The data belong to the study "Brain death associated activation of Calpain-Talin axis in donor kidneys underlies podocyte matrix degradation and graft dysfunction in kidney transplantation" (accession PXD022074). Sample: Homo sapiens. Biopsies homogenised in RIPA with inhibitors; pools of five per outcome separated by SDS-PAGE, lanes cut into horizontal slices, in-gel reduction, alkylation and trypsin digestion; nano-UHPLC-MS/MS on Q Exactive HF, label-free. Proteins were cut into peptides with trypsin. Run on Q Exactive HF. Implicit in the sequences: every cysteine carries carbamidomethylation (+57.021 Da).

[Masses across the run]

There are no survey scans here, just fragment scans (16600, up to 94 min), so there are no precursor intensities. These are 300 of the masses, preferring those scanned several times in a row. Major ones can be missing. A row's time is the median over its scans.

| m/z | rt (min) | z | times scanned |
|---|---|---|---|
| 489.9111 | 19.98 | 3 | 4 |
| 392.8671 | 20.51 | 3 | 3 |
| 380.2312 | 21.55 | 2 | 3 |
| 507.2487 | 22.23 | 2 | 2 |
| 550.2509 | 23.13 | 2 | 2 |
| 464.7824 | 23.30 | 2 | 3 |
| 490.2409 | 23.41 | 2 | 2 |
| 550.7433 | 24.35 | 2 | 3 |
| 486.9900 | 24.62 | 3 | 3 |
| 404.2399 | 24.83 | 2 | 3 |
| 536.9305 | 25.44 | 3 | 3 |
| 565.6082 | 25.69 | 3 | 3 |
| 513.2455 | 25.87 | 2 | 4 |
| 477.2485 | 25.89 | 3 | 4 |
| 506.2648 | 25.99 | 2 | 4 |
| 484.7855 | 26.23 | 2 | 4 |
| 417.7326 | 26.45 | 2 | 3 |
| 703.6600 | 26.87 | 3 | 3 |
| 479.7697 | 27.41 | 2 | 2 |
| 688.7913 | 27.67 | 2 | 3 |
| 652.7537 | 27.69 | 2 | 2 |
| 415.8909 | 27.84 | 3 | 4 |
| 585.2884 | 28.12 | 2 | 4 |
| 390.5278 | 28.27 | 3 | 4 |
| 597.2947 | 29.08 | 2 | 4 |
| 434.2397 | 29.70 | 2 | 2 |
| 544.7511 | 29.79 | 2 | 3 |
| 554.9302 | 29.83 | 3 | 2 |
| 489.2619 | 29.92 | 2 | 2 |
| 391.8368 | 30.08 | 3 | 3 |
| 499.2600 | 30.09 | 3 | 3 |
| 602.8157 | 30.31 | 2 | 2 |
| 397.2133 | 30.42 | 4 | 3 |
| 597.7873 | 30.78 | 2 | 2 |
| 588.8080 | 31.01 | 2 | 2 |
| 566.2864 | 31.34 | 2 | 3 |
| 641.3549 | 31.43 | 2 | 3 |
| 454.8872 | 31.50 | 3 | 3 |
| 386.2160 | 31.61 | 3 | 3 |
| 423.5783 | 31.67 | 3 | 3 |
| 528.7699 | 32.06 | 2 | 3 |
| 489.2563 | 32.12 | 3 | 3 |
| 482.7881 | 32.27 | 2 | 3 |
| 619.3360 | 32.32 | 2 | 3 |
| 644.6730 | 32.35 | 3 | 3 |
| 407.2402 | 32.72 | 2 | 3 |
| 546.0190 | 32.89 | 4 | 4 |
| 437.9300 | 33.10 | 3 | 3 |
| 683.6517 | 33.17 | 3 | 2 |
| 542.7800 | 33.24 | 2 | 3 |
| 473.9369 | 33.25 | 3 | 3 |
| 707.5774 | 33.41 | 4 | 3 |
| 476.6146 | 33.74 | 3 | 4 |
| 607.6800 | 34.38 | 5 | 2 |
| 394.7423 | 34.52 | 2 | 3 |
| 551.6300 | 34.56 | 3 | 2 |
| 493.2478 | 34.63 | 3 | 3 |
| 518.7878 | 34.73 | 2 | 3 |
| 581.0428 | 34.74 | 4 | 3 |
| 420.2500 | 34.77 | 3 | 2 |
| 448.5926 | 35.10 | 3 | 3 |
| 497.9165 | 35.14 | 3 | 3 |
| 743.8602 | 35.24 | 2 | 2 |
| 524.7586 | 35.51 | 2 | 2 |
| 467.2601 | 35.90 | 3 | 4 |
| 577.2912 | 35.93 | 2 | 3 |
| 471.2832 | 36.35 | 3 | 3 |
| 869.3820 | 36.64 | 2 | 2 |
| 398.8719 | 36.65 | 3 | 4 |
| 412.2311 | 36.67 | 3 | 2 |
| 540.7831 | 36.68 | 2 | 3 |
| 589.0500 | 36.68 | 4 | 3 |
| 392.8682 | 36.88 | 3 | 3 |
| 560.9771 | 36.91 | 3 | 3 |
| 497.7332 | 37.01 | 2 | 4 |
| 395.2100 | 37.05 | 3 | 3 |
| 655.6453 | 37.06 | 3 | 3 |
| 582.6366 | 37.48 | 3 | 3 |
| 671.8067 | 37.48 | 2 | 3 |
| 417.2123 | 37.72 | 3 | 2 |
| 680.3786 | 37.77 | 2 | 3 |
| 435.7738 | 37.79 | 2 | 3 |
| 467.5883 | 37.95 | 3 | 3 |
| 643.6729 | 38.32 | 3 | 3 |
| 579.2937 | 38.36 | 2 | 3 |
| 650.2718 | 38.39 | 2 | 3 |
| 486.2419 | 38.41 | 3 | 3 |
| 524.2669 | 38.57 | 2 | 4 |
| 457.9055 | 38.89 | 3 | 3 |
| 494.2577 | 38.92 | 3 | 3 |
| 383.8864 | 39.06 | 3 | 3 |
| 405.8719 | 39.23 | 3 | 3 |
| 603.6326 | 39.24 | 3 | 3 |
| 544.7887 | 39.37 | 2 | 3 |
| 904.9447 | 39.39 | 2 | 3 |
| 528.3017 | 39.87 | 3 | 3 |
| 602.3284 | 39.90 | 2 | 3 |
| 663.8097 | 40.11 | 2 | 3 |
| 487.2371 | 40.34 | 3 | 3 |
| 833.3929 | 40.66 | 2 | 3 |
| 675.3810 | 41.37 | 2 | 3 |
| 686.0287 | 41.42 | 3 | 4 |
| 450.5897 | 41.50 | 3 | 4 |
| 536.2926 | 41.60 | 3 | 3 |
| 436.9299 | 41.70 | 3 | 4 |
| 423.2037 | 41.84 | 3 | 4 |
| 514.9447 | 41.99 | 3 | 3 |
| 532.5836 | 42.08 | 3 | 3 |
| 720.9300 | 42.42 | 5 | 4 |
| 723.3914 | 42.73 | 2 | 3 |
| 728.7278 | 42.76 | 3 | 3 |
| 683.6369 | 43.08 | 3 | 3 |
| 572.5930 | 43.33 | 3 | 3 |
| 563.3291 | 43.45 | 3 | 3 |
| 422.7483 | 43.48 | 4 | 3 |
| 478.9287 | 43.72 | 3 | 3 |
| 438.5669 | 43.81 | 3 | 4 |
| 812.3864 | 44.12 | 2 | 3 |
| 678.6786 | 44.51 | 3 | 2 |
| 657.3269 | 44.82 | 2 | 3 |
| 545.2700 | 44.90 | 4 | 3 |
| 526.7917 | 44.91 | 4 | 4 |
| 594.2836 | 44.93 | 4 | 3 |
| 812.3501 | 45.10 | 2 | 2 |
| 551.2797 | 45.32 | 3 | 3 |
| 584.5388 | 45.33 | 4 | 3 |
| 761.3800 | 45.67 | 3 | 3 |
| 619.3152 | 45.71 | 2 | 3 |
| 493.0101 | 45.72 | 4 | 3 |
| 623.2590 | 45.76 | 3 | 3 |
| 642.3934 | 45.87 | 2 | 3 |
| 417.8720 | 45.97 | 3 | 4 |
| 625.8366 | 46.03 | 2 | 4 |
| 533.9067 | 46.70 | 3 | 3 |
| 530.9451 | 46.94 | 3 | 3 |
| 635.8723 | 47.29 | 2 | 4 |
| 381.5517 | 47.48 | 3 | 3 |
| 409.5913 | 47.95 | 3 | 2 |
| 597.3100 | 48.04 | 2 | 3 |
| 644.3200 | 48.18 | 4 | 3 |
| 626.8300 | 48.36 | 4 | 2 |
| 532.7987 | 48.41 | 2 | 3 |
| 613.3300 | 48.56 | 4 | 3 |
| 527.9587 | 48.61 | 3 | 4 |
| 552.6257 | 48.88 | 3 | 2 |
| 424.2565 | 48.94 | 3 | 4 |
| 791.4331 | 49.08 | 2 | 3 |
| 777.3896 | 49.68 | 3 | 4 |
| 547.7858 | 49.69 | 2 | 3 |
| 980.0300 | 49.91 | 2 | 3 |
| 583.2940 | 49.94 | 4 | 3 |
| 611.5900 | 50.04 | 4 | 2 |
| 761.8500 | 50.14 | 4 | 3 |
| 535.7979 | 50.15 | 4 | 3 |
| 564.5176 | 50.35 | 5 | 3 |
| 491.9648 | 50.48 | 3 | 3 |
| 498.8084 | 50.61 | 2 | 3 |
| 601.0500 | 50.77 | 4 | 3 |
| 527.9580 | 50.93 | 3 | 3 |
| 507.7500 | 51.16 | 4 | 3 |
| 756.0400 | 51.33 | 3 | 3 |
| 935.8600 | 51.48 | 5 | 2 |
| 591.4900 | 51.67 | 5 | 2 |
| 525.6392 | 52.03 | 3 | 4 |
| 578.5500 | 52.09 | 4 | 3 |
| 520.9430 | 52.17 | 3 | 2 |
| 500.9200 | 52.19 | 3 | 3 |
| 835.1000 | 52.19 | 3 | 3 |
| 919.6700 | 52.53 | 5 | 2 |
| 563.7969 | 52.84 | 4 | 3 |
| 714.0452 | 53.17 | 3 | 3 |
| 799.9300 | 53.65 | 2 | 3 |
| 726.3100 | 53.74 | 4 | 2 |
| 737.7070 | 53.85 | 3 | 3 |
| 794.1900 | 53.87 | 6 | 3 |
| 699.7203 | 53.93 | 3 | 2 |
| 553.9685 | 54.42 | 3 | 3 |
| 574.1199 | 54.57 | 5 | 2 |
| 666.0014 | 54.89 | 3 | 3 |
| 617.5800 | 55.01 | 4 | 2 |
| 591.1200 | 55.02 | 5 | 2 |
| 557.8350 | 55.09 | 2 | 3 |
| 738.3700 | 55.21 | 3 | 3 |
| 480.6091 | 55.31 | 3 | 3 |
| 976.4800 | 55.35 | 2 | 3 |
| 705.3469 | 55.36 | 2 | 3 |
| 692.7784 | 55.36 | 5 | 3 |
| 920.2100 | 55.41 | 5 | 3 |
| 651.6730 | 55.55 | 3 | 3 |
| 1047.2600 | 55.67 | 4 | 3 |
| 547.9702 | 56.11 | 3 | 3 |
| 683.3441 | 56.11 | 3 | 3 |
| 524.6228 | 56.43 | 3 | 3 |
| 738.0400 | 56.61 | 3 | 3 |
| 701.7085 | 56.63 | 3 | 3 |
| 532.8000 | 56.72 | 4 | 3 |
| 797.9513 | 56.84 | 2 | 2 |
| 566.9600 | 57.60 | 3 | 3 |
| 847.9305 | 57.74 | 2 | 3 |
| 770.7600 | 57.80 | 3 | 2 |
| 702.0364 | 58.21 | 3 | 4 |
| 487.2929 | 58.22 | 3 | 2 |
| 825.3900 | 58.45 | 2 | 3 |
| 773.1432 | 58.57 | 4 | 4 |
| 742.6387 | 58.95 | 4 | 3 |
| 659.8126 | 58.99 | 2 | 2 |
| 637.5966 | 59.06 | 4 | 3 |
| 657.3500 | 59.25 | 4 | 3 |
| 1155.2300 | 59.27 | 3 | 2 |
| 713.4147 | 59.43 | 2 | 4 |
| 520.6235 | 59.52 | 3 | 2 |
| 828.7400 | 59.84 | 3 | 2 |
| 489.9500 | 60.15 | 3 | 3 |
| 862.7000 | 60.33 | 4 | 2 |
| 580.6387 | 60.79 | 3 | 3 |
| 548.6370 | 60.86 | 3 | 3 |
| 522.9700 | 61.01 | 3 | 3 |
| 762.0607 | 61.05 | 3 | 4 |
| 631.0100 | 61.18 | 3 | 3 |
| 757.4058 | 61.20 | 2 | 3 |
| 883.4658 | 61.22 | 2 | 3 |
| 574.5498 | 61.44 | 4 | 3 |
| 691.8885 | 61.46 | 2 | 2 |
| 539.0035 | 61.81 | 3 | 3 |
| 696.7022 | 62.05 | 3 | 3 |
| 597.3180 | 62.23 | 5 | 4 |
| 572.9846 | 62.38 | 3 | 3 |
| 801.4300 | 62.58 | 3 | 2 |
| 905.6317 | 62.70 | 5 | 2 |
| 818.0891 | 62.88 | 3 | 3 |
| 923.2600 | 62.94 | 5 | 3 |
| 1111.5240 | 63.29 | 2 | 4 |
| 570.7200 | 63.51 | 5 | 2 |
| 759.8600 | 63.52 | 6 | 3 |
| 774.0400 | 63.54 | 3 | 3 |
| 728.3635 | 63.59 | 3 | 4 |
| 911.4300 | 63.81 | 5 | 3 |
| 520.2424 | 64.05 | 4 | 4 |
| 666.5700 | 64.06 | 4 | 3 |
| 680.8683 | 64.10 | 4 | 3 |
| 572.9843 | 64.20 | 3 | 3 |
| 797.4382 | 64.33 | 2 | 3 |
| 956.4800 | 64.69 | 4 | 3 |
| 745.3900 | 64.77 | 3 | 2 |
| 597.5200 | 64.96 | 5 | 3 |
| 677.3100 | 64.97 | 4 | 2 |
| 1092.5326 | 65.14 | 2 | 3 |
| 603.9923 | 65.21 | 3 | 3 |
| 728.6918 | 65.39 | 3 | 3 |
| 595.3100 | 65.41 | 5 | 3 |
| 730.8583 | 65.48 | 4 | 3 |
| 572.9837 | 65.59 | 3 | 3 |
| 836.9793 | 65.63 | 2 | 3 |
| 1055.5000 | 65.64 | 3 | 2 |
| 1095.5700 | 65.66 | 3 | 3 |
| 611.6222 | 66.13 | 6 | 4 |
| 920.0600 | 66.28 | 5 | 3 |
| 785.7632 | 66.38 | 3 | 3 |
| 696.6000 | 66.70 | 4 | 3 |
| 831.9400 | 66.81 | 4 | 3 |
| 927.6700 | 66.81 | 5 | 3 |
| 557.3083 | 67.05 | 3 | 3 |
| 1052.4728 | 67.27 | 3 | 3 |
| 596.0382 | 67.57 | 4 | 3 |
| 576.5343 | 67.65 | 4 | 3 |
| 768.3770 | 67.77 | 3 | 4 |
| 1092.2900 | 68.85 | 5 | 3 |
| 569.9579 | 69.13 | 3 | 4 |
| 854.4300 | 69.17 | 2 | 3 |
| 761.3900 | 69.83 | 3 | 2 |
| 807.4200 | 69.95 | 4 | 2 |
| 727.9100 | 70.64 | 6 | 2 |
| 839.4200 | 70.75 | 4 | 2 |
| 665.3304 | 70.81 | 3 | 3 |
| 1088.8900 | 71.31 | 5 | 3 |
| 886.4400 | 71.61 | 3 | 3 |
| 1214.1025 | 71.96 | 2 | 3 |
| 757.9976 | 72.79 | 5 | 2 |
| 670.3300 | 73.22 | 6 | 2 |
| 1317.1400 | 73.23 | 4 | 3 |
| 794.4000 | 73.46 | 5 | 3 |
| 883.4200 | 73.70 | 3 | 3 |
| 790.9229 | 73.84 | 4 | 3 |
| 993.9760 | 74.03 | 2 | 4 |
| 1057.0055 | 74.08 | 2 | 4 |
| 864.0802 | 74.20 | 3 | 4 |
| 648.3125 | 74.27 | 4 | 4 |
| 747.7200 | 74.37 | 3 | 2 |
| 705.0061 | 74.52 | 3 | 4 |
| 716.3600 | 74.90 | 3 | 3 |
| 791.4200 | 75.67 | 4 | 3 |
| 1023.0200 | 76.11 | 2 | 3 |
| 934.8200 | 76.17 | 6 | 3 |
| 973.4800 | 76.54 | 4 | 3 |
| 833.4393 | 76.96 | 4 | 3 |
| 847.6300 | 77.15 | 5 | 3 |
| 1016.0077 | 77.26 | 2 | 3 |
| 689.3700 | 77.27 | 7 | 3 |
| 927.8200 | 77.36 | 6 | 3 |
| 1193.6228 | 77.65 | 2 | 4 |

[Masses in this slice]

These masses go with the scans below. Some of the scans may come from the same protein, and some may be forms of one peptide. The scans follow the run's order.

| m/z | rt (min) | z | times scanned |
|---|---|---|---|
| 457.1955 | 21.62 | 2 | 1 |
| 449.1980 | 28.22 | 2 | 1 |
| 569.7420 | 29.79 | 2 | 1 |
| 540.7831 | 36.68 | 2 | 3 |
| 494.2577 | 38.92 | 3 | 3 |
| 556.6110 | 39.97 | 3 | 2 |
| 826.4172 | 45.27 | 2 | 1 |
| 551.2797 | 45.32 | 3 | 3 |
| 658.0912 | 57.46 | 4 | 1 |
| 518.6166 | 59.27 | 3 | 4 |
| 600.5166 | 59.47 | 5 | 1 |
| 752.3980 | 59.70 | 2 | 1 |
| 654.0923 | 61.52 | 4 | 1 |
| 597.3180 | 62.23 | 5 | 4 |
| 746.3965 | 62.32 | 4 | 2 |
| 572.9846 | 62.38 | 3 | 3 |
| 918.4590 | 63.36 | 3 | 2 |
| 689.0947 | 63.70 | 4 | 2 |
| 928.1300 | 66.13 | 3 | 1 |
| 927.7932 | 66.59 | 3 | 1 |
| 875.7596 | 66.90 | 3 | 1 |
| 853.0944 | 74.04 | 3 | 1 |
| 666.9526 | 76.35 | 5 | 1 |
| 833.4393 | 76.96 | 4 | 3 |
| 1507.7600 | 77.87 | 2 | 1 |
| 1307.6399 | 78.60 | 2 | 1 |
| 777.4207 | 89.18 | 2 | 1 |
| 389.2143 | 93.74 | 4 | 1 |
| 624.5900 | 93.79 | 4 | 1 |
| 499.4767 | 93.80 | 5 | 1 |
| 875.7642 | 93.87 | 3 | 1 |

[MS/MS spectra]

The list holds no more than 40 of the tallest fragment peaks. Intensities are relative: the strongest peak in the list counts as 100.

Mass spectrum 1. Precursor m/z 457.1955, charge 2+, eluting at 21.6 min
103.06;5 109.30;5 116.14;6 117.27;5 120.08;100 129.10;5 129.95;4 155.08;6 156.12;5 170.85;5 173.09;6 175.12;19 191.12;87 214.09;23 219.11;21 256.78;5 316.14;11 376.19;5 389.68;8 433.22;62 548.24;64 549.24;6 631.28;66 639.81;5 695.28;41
ID: AFM(ox)DGSNR 0.99
Protein: Low-density lipoprotein receptor-related protein 2 (LRP2, P98164)
Labelled peaks: imm F (120.08); a2+ (191.12); y6-CH4SO+ (631.28); y5+ (548.24); y4+ (433.22); y6+ (695.28); b2+ (219.11); y1+ (175.12); y3+ (376.19)

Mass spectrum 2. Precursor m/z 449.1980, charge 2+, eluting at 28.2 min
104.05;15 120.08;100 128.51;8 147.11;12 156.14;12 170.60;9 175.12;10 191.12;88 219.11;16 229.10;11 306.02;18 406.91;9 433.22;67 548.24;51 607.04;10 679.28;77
Against scan 1, this peptide measures about 16.00 Da lighter. The peaks in common include scan 1's b2+, y1+, y4+ and y5+. Shifted by that mass: that scan's y6+ to 679.28.
ID: AFMDGSNR 0.99
Protein: Low-density lipoprotein receptor-related protein 2 (LRP2, P98164)
Labelled peaks: imm F (120.08); a2+ (191.12); y6+ (679.28); y4+ (433.22); y5+ (548.24); b2+ (219.11); imm M (104.05); y1+ (175.12)

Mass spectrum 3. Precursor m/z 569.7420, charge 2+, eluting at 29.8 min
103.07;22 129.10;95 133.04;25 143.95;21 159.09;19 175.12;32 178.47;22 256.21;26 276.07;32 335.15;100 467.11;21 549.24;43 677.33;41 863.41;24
ID: CDWKVDCR 0.99
Protein: Low-density lipoprotein receptor-related protein 2 (LRP2, P98164)
Labelled peaks: y2+ (335.15); y4+ (549.24); y5+ (677.33); b2+ (276.07); y1+ (175.12); a1+ (133.04); y6+ (863.41); imm W (159.09)

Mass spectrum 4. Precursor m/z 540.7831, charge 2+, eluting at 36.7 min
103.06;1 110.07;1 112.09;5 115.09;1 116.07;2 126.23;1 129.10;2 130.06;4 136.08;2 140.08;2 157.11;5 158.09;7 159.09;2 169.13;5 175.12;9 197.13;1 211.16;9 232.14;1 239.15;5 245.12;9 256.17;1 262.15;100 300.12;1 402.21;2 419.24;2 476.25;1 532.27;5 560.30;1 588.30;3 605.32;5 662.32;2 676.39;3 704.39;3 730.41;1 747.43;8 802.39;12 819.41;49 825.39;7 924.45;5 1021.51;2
ID: RVYWVDSR 0.99
Protein: Low-density lipoprotein receptor-related protein 2 (LRP2, P98164)
Labelled peaks: y2+ (262.15); b6+ (819.41); b6-NH3+ (802.39); y2-NH3+ (245.12); y1+ (175.12); y6+ (825.39); y1-NH3+ (158.09); y7+ (924.45); b2-NH3+ (239.15); parent-NH3++ (532.27); y1-H2O+ (157.11); b4+ (605.32); imm R-NH3 (112.09); b5+ (704.39); b4-NH3+ (588.30); a5+ (676.39); imm W (159.09); b3-NH3+ (402.21); b3+ (419.24); imm Y (136.08); y5+ (662.32); y4+ (476.25); b2+ (256.17)

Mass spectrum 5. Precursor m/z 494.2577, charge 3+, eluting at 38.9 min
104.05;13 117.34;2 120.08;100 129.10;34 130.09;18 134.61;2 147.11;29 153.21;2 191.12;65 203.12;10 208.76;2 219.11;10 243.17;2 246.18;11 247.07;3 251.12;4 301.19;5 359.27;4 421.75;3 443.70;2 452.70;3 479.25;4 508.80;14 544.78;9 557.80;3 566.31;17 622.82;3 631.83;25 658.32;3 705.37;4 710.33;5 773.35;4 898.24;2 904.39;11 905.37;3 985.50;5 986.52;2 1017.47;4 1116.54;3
ID: AFMDGSNRKDLVK 0.99
Protein: Low-density lipoprotein receptor-related protein 2 (LRP2, P98164)
Labelled peaks: imm F (120.08); a2+ (191.12); y1-H2O+ (129.10); y1+ (147.11); y11++ (631.83); y1-NH3+ (130.09); y10++ (566.31); y9++ (508.80); imm M (104.05); y2+ (246.18); b2+ (219.11); y3+ (359.27); y12++ (705.37); int. MD (247.07); y10-NH3++ (557.80); y11-H2O++ (622.82)

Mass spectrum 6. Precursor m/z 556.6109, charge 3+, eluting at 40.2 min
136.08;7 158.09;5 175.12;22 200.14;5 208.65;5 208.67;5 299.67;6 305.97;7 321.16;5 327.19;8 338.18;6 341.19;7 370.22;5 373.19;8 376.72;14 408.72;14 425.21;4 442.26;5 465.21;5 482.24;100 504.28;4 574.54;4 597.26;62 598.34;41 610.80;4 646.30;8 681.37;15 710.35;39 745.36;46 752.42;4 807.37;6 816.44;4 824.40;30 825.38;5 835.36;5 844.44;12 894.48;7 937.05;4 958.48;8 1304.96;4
ID: VNRIDM(ox)VNLDGSYR 0.99
Protein: Low-density lipoprotein receptor-related protein 2 (LRP2, P98164)
Labelled peaks: y4+ (482.24); y5+ (597.26); b6+ (745.36); b5+ (598.34); y6+ (710.35); y1+ (175.12); b6-CH4SO+ (681.37); b7+ (844.44); b8+ (958.48); b6++ (373.19); imm Y (136.08); b8-CH4SO+ (894.48); b5++ (299.67); y2+ (338.18); y7-NH3+ (807.37); y4-NH3+ (465.21); y1-NH3+ (158.09); y2-NH3+ (321.16); b3+ (370.22); y3+ (425.21); a7+ (816.44)

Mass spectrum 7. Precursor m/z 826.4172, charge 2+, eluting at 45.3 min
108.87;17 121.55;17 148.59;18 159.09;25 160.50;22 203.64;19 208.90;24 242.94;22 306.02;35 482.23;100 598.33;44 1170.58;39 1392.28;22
ID: VNRIDMVNLDGSYR 0.60
Protein: Low-density lipoprotein receptor-related protein 2 (LRP2, P98164), if the peptide is right
Labelled peaks: y4+ (482.23); b5+ (598.33); b10+ (1170.58)

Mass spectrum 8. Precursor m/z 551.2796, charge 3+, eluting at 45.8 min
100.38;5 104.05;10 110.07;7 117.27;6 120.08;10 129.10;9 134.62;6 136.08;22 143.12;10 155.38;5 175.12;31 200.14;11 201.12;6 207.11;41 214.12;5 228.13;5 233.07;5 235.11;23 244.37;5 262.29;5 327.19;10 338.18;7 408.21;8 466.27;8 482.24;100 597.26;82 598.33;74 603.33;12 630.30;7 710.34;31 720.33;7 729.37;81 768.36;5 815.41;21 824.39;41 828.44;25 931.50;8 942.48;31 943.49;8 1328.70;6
Against scan 6, this peptide measures about 15.99 Da lighter. Recurring here: scan 6's b5+, y1+, y2+, y4+, y5+ and y6+. Moved by the same mass: that scan's b6+ to 729.37, b7+ to 828.44, b8+ to 942.48.
ID: VNRIDMVNLDGSYR 0.99
Protein: Low-density lipoprotein receptor-related protein 2 (LRP2, P98164)
Labelled peaks: y4+ (482.24); y5+ (597.26); b6+ (729.37); b5+ (598.33); y7+ (824.39); b8+ (942.48); y1+ (175.12); y6+ (710.34); b7+ (828.44); imm Y (136.08); int. NL-CO (200.14); imm M (104.05); b4-NH3+ (466.27); y2+ (338.18); b2+ (214.12); int. NL (228.13); y13-NH3++ (768.36)

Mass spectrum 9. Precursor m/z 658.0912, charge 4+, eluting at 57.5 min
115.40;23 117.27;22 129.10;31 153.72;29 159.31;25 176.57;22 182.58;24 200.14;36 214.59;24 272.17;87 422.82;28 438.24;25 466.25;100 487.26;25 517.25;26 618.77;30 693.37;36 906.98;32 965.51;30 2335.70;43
ID: IDM(ox)VNLDGSYRVTLITENLGHPR 0.60
Protein: Low-density lipoprotein receptor-related protein 2 (LRP2, P98164), if the peptide is right
Labelled peaks: y4+ (466.25); y2+ (272.17); y6+ (693.37); y16++ (906.98)

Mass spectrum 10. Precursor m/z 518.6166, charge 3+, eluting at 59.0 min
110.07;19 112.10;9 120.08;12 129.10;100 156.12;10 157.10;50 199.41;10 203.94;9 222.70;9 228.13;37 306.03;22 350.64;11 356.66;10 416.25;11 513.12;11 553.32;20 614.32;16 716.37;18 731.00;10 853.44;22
ID: GVAVGVAFHYHLQR 0.99
Protein: Low-density lipoprotein receptor-related protein 2 (LRP2, P98164)
Labelled peaks: a2+ (129.10); b2+ (157.10); b3+ (228.13); y6+ (853.44); y4+ (553.32); imm H (110.07); y5+ (716.37); y10++ (614.32); imm F (120.08); y3+ (416.25)

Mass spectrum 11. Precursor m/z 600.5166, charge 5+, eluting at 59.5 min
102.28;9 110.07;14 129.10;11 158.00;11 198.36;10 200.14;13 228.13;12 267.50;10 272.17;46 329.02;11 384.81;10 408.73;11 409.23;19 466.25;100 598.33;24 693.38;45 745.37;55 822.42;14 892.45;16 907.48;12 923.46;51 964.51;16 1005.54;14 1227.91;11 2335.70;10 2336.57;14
ID: VNRIDM(ox)VNLDGSYRVTLITENLGHPR 0.90
Protein: Low-density lipoprotein receptor-related protein 2 (LRP2, P98164)
Labelled peaks: y4+ (466.25); b6+ (745.37); y8+ (923.46); y2+ (272.17); y6+ (693.38); b5+ (598.33); y3+ (409.23); y17++ (964.51); imm H (110.07); y7+ (822.42); int. NL-CO (200.14); int. NL (228.13)

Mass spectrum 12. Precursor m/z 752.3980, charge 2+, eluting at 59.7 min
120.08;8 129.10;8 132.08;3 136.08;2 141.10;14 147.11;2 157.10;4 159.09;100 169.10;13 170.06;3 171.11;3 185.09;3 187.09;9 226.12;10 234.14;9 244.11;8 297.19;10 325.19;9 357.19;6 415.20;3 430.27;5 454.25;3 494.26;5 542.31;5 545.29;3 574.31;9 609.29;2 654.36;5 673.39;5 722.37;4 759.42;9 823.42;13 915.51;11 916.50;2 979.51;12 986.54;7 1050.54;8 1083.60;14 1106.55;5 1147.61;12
ID: LGWPAGVTLDM(ox)ISK 0.99
Protein: Low-density lipoprotein receptor-related protein 2 (LRP2, P98164)
Labelled peaks: imm W (159.09); y11-CH4SO+ (1083.60); int. PA-CO (141.10); y7+ (823.42); int. PA (169.10); y11+ (1147.61); y9+ (979.51); y9-CH4SO+ (915.51); int. PAG (226.12); int. PAGV (325.19); y7-CH4SO+ (759.42); y2+ (234.14); y11++ (574.31); int. GW (244.11); y1-H2O+ (129.10); y10+ (1050.54); b3+ (357.19); y4+ (494.26); y4-CH4SO+ (430.27); y11-CH4SO++ (542.31); int. GV (157.10); y6+ (722.37); y5-CH4SO+ (545.29); b4+ (454.25); b2+ (171.11); y5+ (609.29); y1+ (147.11)

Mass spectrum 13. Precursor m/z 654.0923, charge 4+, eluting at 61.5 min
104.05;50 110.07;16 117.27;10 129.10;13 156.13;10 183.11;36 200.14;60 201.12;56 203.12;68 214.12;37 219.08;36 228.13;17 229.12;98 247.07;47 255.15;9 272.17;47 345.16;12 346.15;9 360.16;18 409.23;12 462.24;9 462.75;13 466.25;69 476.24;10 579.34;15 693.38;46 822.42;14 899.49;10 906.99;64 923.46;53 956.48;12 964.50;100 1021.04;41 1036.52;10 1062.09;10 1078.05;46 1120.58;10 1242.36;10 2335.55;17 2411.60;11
Compared with scan 11, this peptide measures about 385.21 Da lighter. Shared peaks include scan 11's y2+, y3+, y4+, y6+, y7+, y8+ and y17++. Shifted by that mass: that scan's b6+ to 360.16 (b3+ here).
ID: IDMVNLDGSYRVTLITENLGHPR 0.99
Protein: Low-density lipoprotein receptor-related protein 2 (LRP2, P98164)
Labelled peaks: y17++ (964.50); b2+ (229.12); y4+ (466.25); y16++ (906.99); int. NL-CO (200.14); a2+ (201.12); y8+ (923.46); imm M (104.05); y2+ (272.17); int. DM (247.07); y6+ (693.38); y19++ (1078.05); y18++ (1021.04); int. VN (214.12); int. DM-CO (219.08); b3+ (360.16); int. NL (228.13); imm H (110.07); y5+ (579.34); y7+ (822.42); y3+ (409.23); int. MVN (345.16); y2-NH3+ (255.15); y8++ (462.24)

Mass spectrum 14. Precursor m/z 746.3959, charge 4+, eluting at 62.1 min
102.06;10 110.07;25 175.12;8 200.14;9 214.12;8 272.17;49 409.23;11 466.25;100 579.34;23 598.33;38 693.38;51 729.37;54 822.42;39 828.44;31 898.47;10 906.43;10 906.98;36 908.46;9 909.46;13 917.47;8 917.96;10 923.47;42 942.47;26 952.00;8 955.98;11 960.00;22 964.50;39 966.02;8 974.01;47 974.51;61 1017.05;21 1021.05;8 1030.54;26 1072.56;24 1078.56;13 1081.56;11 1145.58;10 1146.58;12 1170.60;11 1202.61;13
Compared with scan 11, the neutral mass is about 15.99 Da lighter. The peaks in common include that scan's b5+, y2+, y3+, y4+, y6+, y7+, y8+ and y17++. Moved by the same mass: scan 11's b6+ to 729.37.
ID: VNRIDMVNLDGSYRVTLITENLGHPR 0.99
Protein: Low-density lipoprotein receptor-related protein 2 (LRP2, P98164)
Labelled peaks: y4+ (466.25); b17++ isotope (974.51); b6+ (729.37); y6+ (693.38); y2+ (272.17); b17++ (974.01); y8+ (923.47); y17++ (964.50); y7+ (822.42); b5+ (598.33); y16++ (906.98); b7+ (828.44); b18++ (1030.54); b8+ (942.47); imm H (110.07); b19-NH3++ (1072.56); y5+ (579.34); b21++ (1202.61); y3+ (409.23); b10+ (1170.60); y17-NH3++ (955.98); imm E (102.06); y16-NH3++ (898.47); b20++ (1145.58); y8-NH3+ (906.43); b16-H2O++ (908.46); b2+ (214.12); b16++ (917.47); y1+ (175.12); y18++ (1021.05)

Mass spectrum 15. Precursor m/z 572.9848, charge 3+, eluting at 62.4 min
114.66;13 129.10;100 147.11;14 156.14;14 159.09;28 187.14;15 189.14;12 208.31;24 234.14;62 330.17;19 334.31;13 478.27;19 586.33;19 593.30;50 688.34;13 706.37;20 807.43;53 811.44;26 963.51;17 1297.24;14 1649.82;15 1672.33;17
ID: TKLGWPAGVTLDMISK 0.99
Protein: Low-density lipoprotein receptor-related protein 2 (LRP2, P98164)
Labelled peaks: y1-H2O+ (129.10); y2+ (234.14); y7+ (807.43); y5+ (593.30); imm W (159.09); b8+ (811.44); y6+ (706.37); b5+ (586.33); y4+ (478.27); int. TLD (330.17); y9+ (963.51); y1+ (147.11)

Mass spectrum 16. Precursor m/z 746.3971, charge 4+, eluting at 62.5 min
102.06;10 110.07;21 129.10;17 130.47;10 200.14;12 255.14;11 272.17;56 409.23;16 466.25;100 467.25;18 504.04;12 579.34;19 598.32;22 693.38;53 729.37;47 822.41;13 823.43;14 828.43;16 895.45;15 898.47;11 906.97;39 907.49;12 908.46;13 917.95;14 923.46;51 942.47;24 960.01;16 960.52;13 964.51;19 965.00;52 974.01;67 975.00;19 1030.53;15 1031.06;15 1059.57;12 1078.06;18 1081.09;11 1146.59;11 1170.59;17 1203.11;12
Same precursor as scan 14 and at about the same time. Recurring here: that scan's y3+, y4+, y5+, y6+, y7+, y8+, y16++ and y17++.
ID: VNRIDMVNLDGSYRVTLITENLGHPR 0.99
Protein: Low-density lipoprotein receptor-related protein 2 (LRP2, P98164)
Labelled peaks: y4+ (466.25); b17++ (974.01); y2+ (272.17); y6+ (693.38); b17-H2O++ (965.00); y8+ (923.46); b6+ (729.37); y16++ (906.97); b8+ (942.47); b5+ (598.32); imm H (110.07); y5+ (579.34); y17++ (964.51); y19++ (1078.06); b10+ (1170.59); b7+ (828.43); y3+ (409.23); b18++ (1030.53); y7+ (822.41); b16-H2O++ (908.46); y2-NH3+ (255.14); b19++ (1081.09); y16-NH3++ (898.47); imm E (102.06)

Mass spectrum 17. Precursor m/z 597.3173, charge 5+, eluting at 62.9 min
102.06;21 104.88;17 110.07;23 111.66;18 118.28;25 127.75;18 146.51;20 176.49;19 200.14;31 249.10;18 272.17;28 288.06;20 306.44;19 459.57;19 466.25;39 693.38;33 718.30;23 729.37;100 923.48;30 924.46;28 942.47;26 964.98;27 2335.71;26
The same neutral mass as scan 14, at another charge. The peaks in common include that scan's b6+, b8+, y2+, y4+, y6+ and y8+.
ID: VNRIDMVNLDGSYRVTLITENLGHPR 0.60
Protein: Low-density lipoprotein receptor-related protein 2 (LRP2, P98164), if the peptide is right
Labelled peaks: b6+ (729.37); y4+ (466.25); y6+ (693.38); y8+ (923.48); b8-H2O+ (924.46); y2+ (272.17); b8+ (942.47); imm H (110.07); imm E (102.06)

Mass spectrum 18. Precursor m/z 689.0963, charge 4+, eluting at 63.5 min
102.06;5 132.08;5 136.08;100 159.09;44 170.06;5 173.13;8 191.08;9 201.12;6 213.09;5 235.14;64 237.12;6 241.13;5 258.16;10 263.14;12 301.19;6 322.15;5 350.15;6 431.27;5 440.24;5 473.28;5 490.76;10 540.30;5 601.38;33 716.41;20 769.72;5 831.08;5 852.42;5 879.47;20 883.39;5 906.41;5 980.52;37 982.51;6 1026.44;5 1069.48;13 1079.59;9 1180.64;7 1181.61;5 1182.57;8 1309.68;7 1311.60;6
ID: VYWVDSRFDYIETVTYDGIQRK 0.90
Protein: Low-density lipoprotein receptor-related protein 2 (LRP2, P98164)
Labelled peaks: imm Y (136.08); a2+ (235.14); imm W (159.09); y8+ (980.52); y5+ (601.38); y6+ (716.41); y7+ (879.47); b2+ (263.14); y8++ (490.76); y9+ (1079.59); int. TV-CO (173.13); y10+ (1180.64); y11+ (1309.68); y5++ (301.19); int. YW (350.15); int. TV (201.12); imm E (102.06); y3+ (431.27); y7++ (440.24); y20+++ (831.08); int. YW-CO (322.15); y9++ (540.30)

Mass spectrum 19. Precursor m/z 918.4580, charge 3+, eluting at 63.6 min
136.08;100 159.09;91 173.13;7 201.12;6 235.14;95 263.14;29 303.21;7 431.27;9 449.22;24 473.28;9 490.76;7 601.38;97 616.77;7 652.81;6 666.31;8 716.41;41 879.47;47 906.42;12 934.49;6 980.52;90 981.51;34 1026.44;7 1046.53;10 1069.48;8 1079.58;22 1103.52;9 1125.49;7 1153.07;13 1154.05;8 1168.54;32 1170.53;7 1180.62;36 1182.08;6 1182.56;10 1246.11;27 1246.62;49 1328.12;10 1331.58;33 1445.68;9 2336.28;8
Same neutral mass as scan 18, in a different charge state and at about the same time. Shared peaks include that scan's y3+, y5+, y6+, y7+, y8+, y8++, y9+ and y10+.
ID: VYWVDSRFDYIETVTYDGIQRK 0.99
Protein: Low-density lipoprotein receptor-related protein 2 (LRP2, P98164)
Labelled peaks: imm Y (136.08); y5+ (601.38); a2+ (235.14); imm W (159.09); y8+ (980.52); y7+ (879.47); y6+ (716.41); y10+ (1180.62); b10+ (1331.58); b9+ (1168.54); b2+ (263.14); y20++ (1246.11); b3+ (449.22); y9+ (1079.58); y19++ (1153.07); y3+ (431.27); y18++ (1103.52); b10++ (666.31); y2+ (303.21); y8++ (490.76); int. TV-CO (173.13); int. TV (201.12)

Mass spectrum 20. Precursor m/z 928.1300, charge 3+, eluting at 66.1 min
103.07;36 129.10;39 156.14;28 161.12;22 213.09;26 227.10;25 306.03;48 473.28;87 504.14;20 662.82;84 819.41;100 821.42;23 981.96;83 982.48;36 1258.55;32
ID: RVYWVDSRFDYIETVTYDGIQR via the M+1 peak 0.60
Protein: Low-density lipoprotein receptor-related protein 2 (LRP2, P98164), if the peptide is right
Labelled peaks: b6+ (819.41); y4+ (473.28); b10++ (662.82); y16++ (981.96)

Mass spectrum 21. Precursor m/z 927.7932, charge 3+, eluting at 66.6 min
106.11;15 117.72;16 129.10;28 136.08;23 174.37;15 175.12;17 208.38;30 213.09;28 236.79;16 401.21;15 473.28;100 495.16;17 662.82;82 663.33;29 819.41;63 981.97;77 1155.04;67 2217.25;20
ID: RVYWVDSRFDYIETVTYDGIQR 0.60
Protein: Low-density lipoprotein receptor-related protein 2 (LRP2, P98164), if the peptide is right
Labelled peaks: y4+ (473.28); b10++ (662.82); y16++ (981.97); b18++ (1155.04); b6+ (819.41); imm Y (136.08); y1+ (175.12); b6-H2O++ (401.21)

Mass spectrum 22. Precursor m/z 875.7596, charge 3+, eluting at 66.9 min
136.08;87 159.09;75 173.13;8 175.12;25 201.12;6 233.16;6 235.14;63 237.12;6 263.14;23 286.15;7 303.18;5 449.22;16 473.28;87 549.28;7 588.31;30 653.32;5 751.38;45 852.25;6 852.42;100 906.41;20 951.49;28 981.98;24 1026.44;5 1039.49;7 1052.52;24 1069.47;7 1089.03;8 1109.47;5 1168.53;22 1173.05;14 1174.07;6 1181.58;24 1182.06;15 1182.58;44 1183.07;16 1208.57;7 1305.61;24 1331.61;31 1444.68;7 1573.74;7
Against scan 19, this peptide measures about 128.10 Da lighter. Recurring here: that scan's b2+, b3+, b9+ and b10+. Shifted by that mass: scan 19's y2+ to 175.12 (y1+ here), y3+ to 303.18 (y2+ here), y5+ to 473.28 (y4+ here), y6+ to 588.31 (y5+ here), y7+ to 751.38 (y6+ here).
ID: VYWVDSRFDYIETVTYDGIQR 0.99
Protein: Low-density lipoprotein receptor-related protein 2 (LRP2, P98164)
Labelled peaks: y7+ (852.42); imm Y (136.08); y4+ (473.28); imm W (159.09); a2+ (235.14); y6+ (751.38); b10+ (1331.61); y5+ (588.31); y8+ (951.49); y1+ (175.12); y16++ (981.98); y10+ (1181.58); y9+ (1052.52); b2+ (263.14); b9+ (1168.53); b3+ (449.22); y19++ (1182.06); y19-H2O++ (1173.05); int. TV-CO (173.13); y18++ (1089.03); b12+ (1573.74); y2-NH3+ (286.15); b11+ (1444.68); y17++ (1039.49); int. TV (201.12); y2+ (303.18)

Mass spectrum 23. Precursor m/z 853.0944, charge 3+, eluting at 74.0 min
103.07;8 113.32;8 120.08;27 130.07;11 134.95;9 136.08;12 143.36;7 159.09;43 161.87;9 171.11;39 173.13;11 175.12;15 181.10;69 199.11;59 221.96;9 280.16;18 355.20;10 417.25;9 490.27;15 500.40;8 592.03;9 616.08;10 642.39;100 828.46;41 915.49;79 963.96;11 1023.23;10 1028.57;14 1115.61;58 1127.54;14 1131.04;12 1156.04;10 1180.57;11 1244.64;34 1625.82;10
ID: PTVGYLFFSDWESLSGEPKLER 0.99
Protein: Low-density lipoprotein receptor-related protein 2 (LRP2, P98164)
Labelled peaks: y5+ (642.39); y8+ (915.49); b2-H2O+ (181.10); b2+ (199.11); y10+ (1115.61); imm W (159.09); y7+ (828.46); a2+ (171.11); y11+ (1244.64); imm F (120.08); b3-H2O+ (280.16); y1+ (175.12); b10+ (1127.54); y9+ (1028.57); imm Y (136.08); y16++ (963.96); b4+ (355.20); y3+ (417.25)

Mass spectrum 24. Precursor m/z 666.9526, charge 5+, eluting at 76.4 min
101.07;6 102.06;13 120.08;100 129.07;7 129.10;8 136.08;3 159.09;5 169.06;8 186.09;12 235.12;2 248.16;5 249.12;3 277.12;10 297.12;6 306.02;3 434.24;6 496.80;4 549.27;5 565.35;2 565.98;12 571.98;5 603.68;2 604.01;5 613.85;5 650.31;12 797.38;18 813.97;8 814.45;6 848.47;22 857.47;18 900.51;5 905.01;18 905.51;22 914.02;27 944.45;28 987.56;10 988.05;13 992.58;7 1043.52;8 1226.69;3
ID: KTVVHGGSLIPHPFGVSLFEGQVFFTDWTK 0.90
Protein: Low-density lipoprotein receptor-related protein 2 (LRP2, P98164)
Labelled peaks: imm F (120.08); y7+ (944.45); b18++ (914.02); b17-H2O++ (848.47); b18-H2O++ isotope (905.51); y6+ (797.38); b17++ (857.47); b18-H2O++ (905.01); imm E (102.06); int. GQ (186.09); y5+ (650.31); b19++ (987.56); int. FE (277.12); y1-H2O+ (129.10); y8+ (1043.52); b10+ (992.58); imm Q (101.07); y3+ (434.24); y2+ (248.16); b12++ (613.85); b17+++ (571.98); imm W (159.09); y4+ (549.27); b10++ (496.80); int. FT (249.12); b12+ (1226.69); b5+ (565.35); int. PH (235.12)

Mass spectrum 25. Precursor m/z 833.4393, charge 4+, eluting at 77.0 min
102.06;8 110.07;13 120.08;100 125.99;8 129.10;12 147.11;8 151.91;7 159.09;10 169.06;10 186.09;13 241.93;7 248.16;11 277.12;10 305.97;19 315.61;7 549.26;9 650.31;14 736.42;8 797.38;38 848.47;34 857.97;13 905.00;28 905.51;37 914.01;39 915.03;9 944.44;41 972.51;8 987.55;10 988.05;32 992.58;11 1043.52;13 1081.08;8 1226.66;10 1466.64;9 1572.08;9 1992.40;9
The same neutral mass as scan 24, in a different charge state. The peaks in common include that scan's b18++, b19++, y2+, y4+, y5+, y6+, y7+ and y8+.
ID: KTVVHGGSLIPHPFGVSLFEGQVFFTDWTK 0.90
Protein: Low-density lipoprotein receptor-related protein 2 (LRP2, P98164)
Labelled peaks: imm F (120.08); y7+ (944.44); b18++ (914.01); y6+ (797.38); b18-NH3++ (905.51); b17-H2O++ (848.47); b18-H2O++ (905.00); y5+ (650.31); int. GQ (186.09); imm H (110.07); y8+ (1043.52); y1-H2O+ (129.10); y2+ (248.16); b10+ (992.58); int. FE (277.12); b19++ (987.55); imm W (159.09); y4+ (549.26); y1+ (147.11); imm E (102.06)

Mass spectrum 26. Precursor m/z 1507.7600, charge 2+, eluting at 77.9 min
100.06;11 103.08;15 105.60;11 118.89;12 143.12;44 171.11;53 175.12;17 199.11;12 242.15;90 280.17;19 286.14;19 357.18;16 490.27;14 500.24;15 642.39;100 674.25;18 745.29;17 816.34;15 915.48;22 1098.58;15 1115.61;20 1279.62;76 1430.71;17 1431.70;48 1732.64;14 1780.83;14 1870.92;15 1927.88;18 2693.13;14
ID: GIAVDPTVGYLFFSDWESLSGEPKLER via the M+2 peak 0.90
Protein: Low-density lipoprotein receptor-related protein 2 (LRP2, P98164)
Labelled peaks: y5+ (642.39); b3+ (242.15); b2+ (171.11); a2+ (143.12); y8+ (915.48); y10+ (1115.61); int. AVD (286.14); y1+ (175.12); y12+ (1430.71); y10-NH3+ (1098.58)

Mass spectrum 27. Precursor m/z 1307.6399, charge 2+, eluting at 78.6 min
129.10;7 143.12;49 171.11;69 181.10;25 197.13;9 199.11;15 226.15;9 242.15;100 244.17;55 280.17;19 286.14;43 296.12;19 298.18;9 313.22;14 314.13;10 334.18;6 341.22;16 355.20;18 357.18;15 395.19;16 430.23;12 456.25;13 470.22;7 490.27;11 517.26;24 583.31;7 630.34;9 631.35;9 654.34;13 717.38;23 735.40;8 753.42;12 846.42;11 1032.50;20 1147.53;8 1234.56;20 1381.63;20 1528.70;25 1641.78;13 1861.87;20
ID: GIAVDPTVGYLFFSDWESLSGEPK 0.99
Protein: Low-density lipoprotein receptor-related protein 2 (LRP2, P98164)
Labelled peaks: b3+ (242.15); b2+ (171.11); y2+ (244.17); a2+ (143.12); int. AVD (286.14); int. PT-H2O (181.10); y13+ (1528.70); y5+ (517.26); y7+ (717.38); y11+ (1234.56); y16+ (1861.87); y9+ (1032.50); y12+ (1381.63); int. PTV-H2O (280.17); int. DPT-H2O (296.12); y3-H2O+ (355.20); b4+ (341.22); int. PT (199.11); a4+ (313.22); y14+ (1641.78); b7+ (654.34); b5+ (456.25); b8+ (753.42); y4+ (430.23); y8+ (846.42); int. DPT (314.13); y2-H2O+ (226.15); int. PTVGYL (631.35); y6+ (630.34); int. PTV (298.18); y10+ (1147.53); b8-H2O+ (735.40); y1-H2O+ (129.10); int. GYL (334.18)

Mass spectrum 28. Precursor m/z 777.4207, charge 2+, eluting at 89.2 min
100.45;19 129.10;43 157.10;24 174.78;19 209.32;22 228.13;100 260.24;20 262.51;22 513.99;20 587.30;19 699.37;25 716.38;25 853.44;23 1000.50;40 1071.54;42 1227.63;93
The same neutral mass as scan 10, in a different charge state, but 30 min later. Shared peaks include that scan's b2+, b3+, y5+ and y6+.
ID: GVAVGVAFHYHLQR 0.99
Protein: Low-density lipoprotein receptor-related protein 2 (LRP2, P98164)
Labelled peaks: b3+ (228.13); y10+ (1227.63); a2+ (129.10); y8+ (1071.54); y7+ (1000.50); y12++ (699.37); y5+ (716.38); b2+ (157.10); y6+ (853.44)

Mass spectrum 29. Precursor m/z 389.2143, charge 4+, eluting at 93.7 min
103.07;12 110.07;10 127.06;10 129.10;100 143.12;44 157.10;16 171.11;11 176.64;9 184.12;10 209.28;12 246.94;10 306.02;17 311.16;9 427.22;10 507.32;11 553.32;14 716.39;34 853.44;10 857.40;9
The same neutral mass as scan 10, in a different charge state, but 35 min later. The peaks in common include that scan's b2+, y4+, y5+ and y6+.
ID: GVAVGVAFHYHLQR 0.90
Protein: Low-density lipoprotein receptor-related protein 2 (LRP2, P98164)
Labelled peaks: a2+ (129.10); int. VA-CO (143.12); y5+ (716.39); b2+ (157.10); y4+ (553.32); int. VA (171.11); y6++ (427.22); y6+ (853.44); imm H (110.07)

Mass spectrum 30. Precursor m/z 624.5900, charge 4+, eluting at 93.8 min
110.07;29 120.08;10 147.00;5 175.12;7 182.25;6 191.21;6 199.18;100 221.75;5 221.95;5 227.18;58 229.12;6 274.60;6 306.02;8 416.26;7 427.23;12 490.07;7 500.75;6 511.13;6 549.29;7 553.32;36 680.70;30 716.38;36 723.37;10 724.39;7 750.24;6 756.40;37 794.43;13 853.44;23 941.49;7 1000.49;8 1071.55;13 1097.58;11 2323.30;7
ID: ILVESQN(deam)RGVAVGVAFHYHLQR via the M+1 peak 0.60; ILVESQNRGVAVGVAFHYHLQR via the M+2 peak 0.15; ILVESQ(deam)NRGVAVGVAFHYHLQR via the M+1 peak 0.15
Protein: Low-density lipoprotein receptor-related protein 2 (LRP2, P98164)
Labelled peaks (first sequence): a2+ (199.18); b2+ (227.18); y5+ (716.38); y4+ (553.32); y18+++ (680.70); imm H (110.07); y6+ (853.44); y21+++ (794.43); y8+ (1071.55); y6++ (427.23); b10+ (1097.58); imm F (120.08); y7+ (1000.49); b8+ (941.49); y1+ (175.12); y3+ (416.26); int. VE (229.12); y7++ (500.75)

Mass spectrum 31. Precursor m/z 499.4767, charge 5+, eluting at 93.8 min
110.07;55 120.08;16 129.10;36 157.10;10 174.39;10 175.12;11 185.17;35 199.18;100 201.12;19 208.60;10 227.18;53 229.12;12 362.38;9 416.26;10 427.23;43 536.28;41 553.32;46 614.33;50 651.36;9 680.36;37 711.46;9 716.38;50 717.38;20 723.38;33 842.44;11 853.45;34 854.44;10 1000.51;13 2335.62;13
Compared with scan 29, this peptide measures about 939.52 Da heavier. Shared peaks include that scan's y4+, y5+, y6+ and y6++.
ID: ILVESQNRGVAVGVAFHYHLQR 0.99
Protein: Low-density lipoprotein receptor-related protein 2 (LRP2, P98164)
Labelled peaks: a2+ (199.18); imm H (110.07); b2+ (227.18); y10++ (614.33); y5+ (716.38); y4+ (553.32); y6++ (427.23); y8++ (536.28); y18+++ (680.36); int. GV-CO (129.10); y6+ (853.45); y19+++ (723.38); int. VE-CO (201.12); imm F (120.08); y7+ (1000.51); int. VE (229.12); y1+ (175.12); int. GV (157.10); y3+ (416.26); y17+++ (651.36)

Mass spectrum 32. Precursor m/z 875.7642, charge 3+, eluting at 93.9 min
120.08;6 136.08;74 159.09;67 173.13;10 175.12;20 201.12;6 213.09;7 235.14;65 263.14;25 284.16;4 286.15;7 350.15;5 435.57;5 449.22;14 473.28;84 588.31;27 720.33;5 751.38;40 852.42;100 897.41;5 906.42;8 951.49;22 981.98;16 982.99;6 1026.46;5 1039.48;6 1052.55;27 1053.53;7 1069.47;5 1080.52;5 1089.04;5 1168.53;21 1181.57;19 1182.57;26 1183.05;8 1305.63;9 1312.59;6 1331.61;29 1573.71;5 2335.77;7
The same precursor as scan 22, but 27 min later. Recurring here: that scan's y6+, y7+, y8+, y9+, y10+, y16++, y17++ and y18++.
ID: VYWVDSRFDYIETVTYDGIQR 0.90
Protein: Low-density lipoprotein receptor-related protein 2 (LRP2, P98164)
Labelled peaks: y7+ (852.42); y4+ (473.28); imm Y (136.08); imm W (159.09); a2+ (235.14); y6+ (751.38); b10+ (1331.61); y9+ (1052.55); y5+ (588.31); y10+ isotope (1182.57); b2+ (263.14); y8+ (951.49); b9+ (1168.53); y1+ (175.12); y10+ (1181.57); y16++ (981.98); b3+ (449.22); int. TV-CO (173.13); y2-NH3+ (286.15); b8+ (1053.53); y17++ (1039.48); int. TV (201.12); imm F (120.08); y18-NH3++ (1080.52); b12+ (1573.71); int. YW (350.15); y18++ (1089.04)

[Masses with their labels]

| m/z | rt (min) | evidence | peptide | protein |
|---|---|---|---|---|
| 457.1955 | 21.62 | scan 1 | AFM(ox)DGSNR | LRP2 |
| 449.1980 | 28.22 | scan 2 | AFMDGSNR | LRP2 |
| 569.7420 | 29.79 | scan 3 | CDWKVDCR | LRP2 |
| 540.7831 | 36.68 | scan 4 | RVYWVDSR | LRP2 |
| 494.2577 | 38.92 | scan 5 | AFMDGSNRKDLVK | LRP2 |
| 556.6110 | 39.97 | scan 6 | VNRIDM(ox)VNLDGSYR | LRP2 |
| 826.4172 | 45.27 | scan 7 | VNRIDMVNLDGSYR (uncertain) | LRP2, if the peptide is right |
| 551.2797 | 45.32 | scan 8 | VNRIDMVNLDGSYR | LRP2 |
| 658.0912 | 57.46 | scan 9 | IDM(ox)VNLDGSYRVTLITENLGHPR (uncertain) | LRP2, if the peptide is right |
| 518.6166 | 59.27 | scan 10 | GVAVGVAFHYHLQR | LRP2 |
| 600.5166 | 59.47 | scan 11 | VNRIDM(ox)VNLDGSYRVTLITENLGHPR | LRP2 |
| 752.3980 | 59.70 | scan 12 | LGWPAGVTLDM(ox)ISK | LRP2 |
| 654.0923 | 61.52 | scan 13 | IDMVNLDGSYRVTLITENLGHPR | LRP2 |
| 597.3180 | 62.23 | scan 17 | VNRIDMVNLDGSYRVTLITENLGHPR (uncertain) | LRP2, if the peptide is right |
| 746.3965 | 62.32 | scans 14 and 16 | VNRIDMVNLDGSYRVTLITENLGHPR | LRP2 |
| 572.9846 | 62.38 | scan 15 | TKLGWPAGVTLDMISK | LRP2 |
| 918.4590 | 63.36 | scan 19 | VYWVDSRFDYIETVTYDGIQRK | LRP2 |
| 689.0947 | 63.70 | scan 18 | VYWVDSRFDYIETVTYDGIQRK | LRP2 |
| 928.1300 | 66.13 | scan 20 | RVYWVDSRFDYIETVTYDGIQR via the M+1 peak (uncertain) | LRP2, if the peptide is right |
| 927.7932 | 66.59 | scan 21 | RVYWVDSRFDYIETVTYDGIQR (uncertain) | LRP2, if the peptide is right |
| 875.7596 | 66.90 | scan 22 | VYWVDSRFDYIETVTYDGIQR | LRP2 |
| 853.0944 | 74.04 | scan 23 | PTVGYLFFSDWESLSGEPKLER | LRP2 |
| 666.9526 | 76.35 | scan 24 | KTVVHGGSLIPHPFGVSLFEGQVFFTDWTK | LRP2 |
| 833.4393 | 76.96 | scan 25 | KTVVHGGSLIPHPFGVSLFEGQVFFTDWTK | LRP2 |
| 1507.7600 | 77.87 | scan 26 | GIAVDPTVGYLFFSDWESLSGEPKLER via the M+2 peak | LRP2 |
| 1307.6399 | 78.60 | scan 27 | GIAVDPTVGYLFFSDWESLSGEPK | LRP2 |
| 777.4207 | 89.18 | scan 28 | GVAVGVAFHYHLQR | LRP2 |
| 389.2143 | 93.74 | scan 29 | GVAVGVAFHYHLQR | LRP2 |
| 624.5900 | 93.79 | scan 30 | ILVESQN(deam)RGVAVGVAFHYHLQR via the M+1 peak (uncertain) | LRP2 |
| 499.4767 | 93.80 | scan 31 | ILVESQNRGVAVGVAFHYHLQR | LRP2 |
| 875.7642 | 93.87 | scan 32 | VYWVDSRFDYIETVTYDGIQR | LRP2 |

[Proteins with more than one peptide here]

- Scans 1, 2, 3, 4, 5, 6, 8, 10, 11, 12, 13, 14, 15, 16, 18, 19, 22, 23, 24, 25, 26, 27, 28, 29, 30, 31 and 32: 17 peptides of Low-density lipoprotein receptor-related protein 2 (LRP2, P98164). These scans cover residues 164-171, 416-437 and 488-621 of its 4655 residues. Scans 7, 9, 17, 20 and 21 may belong here too.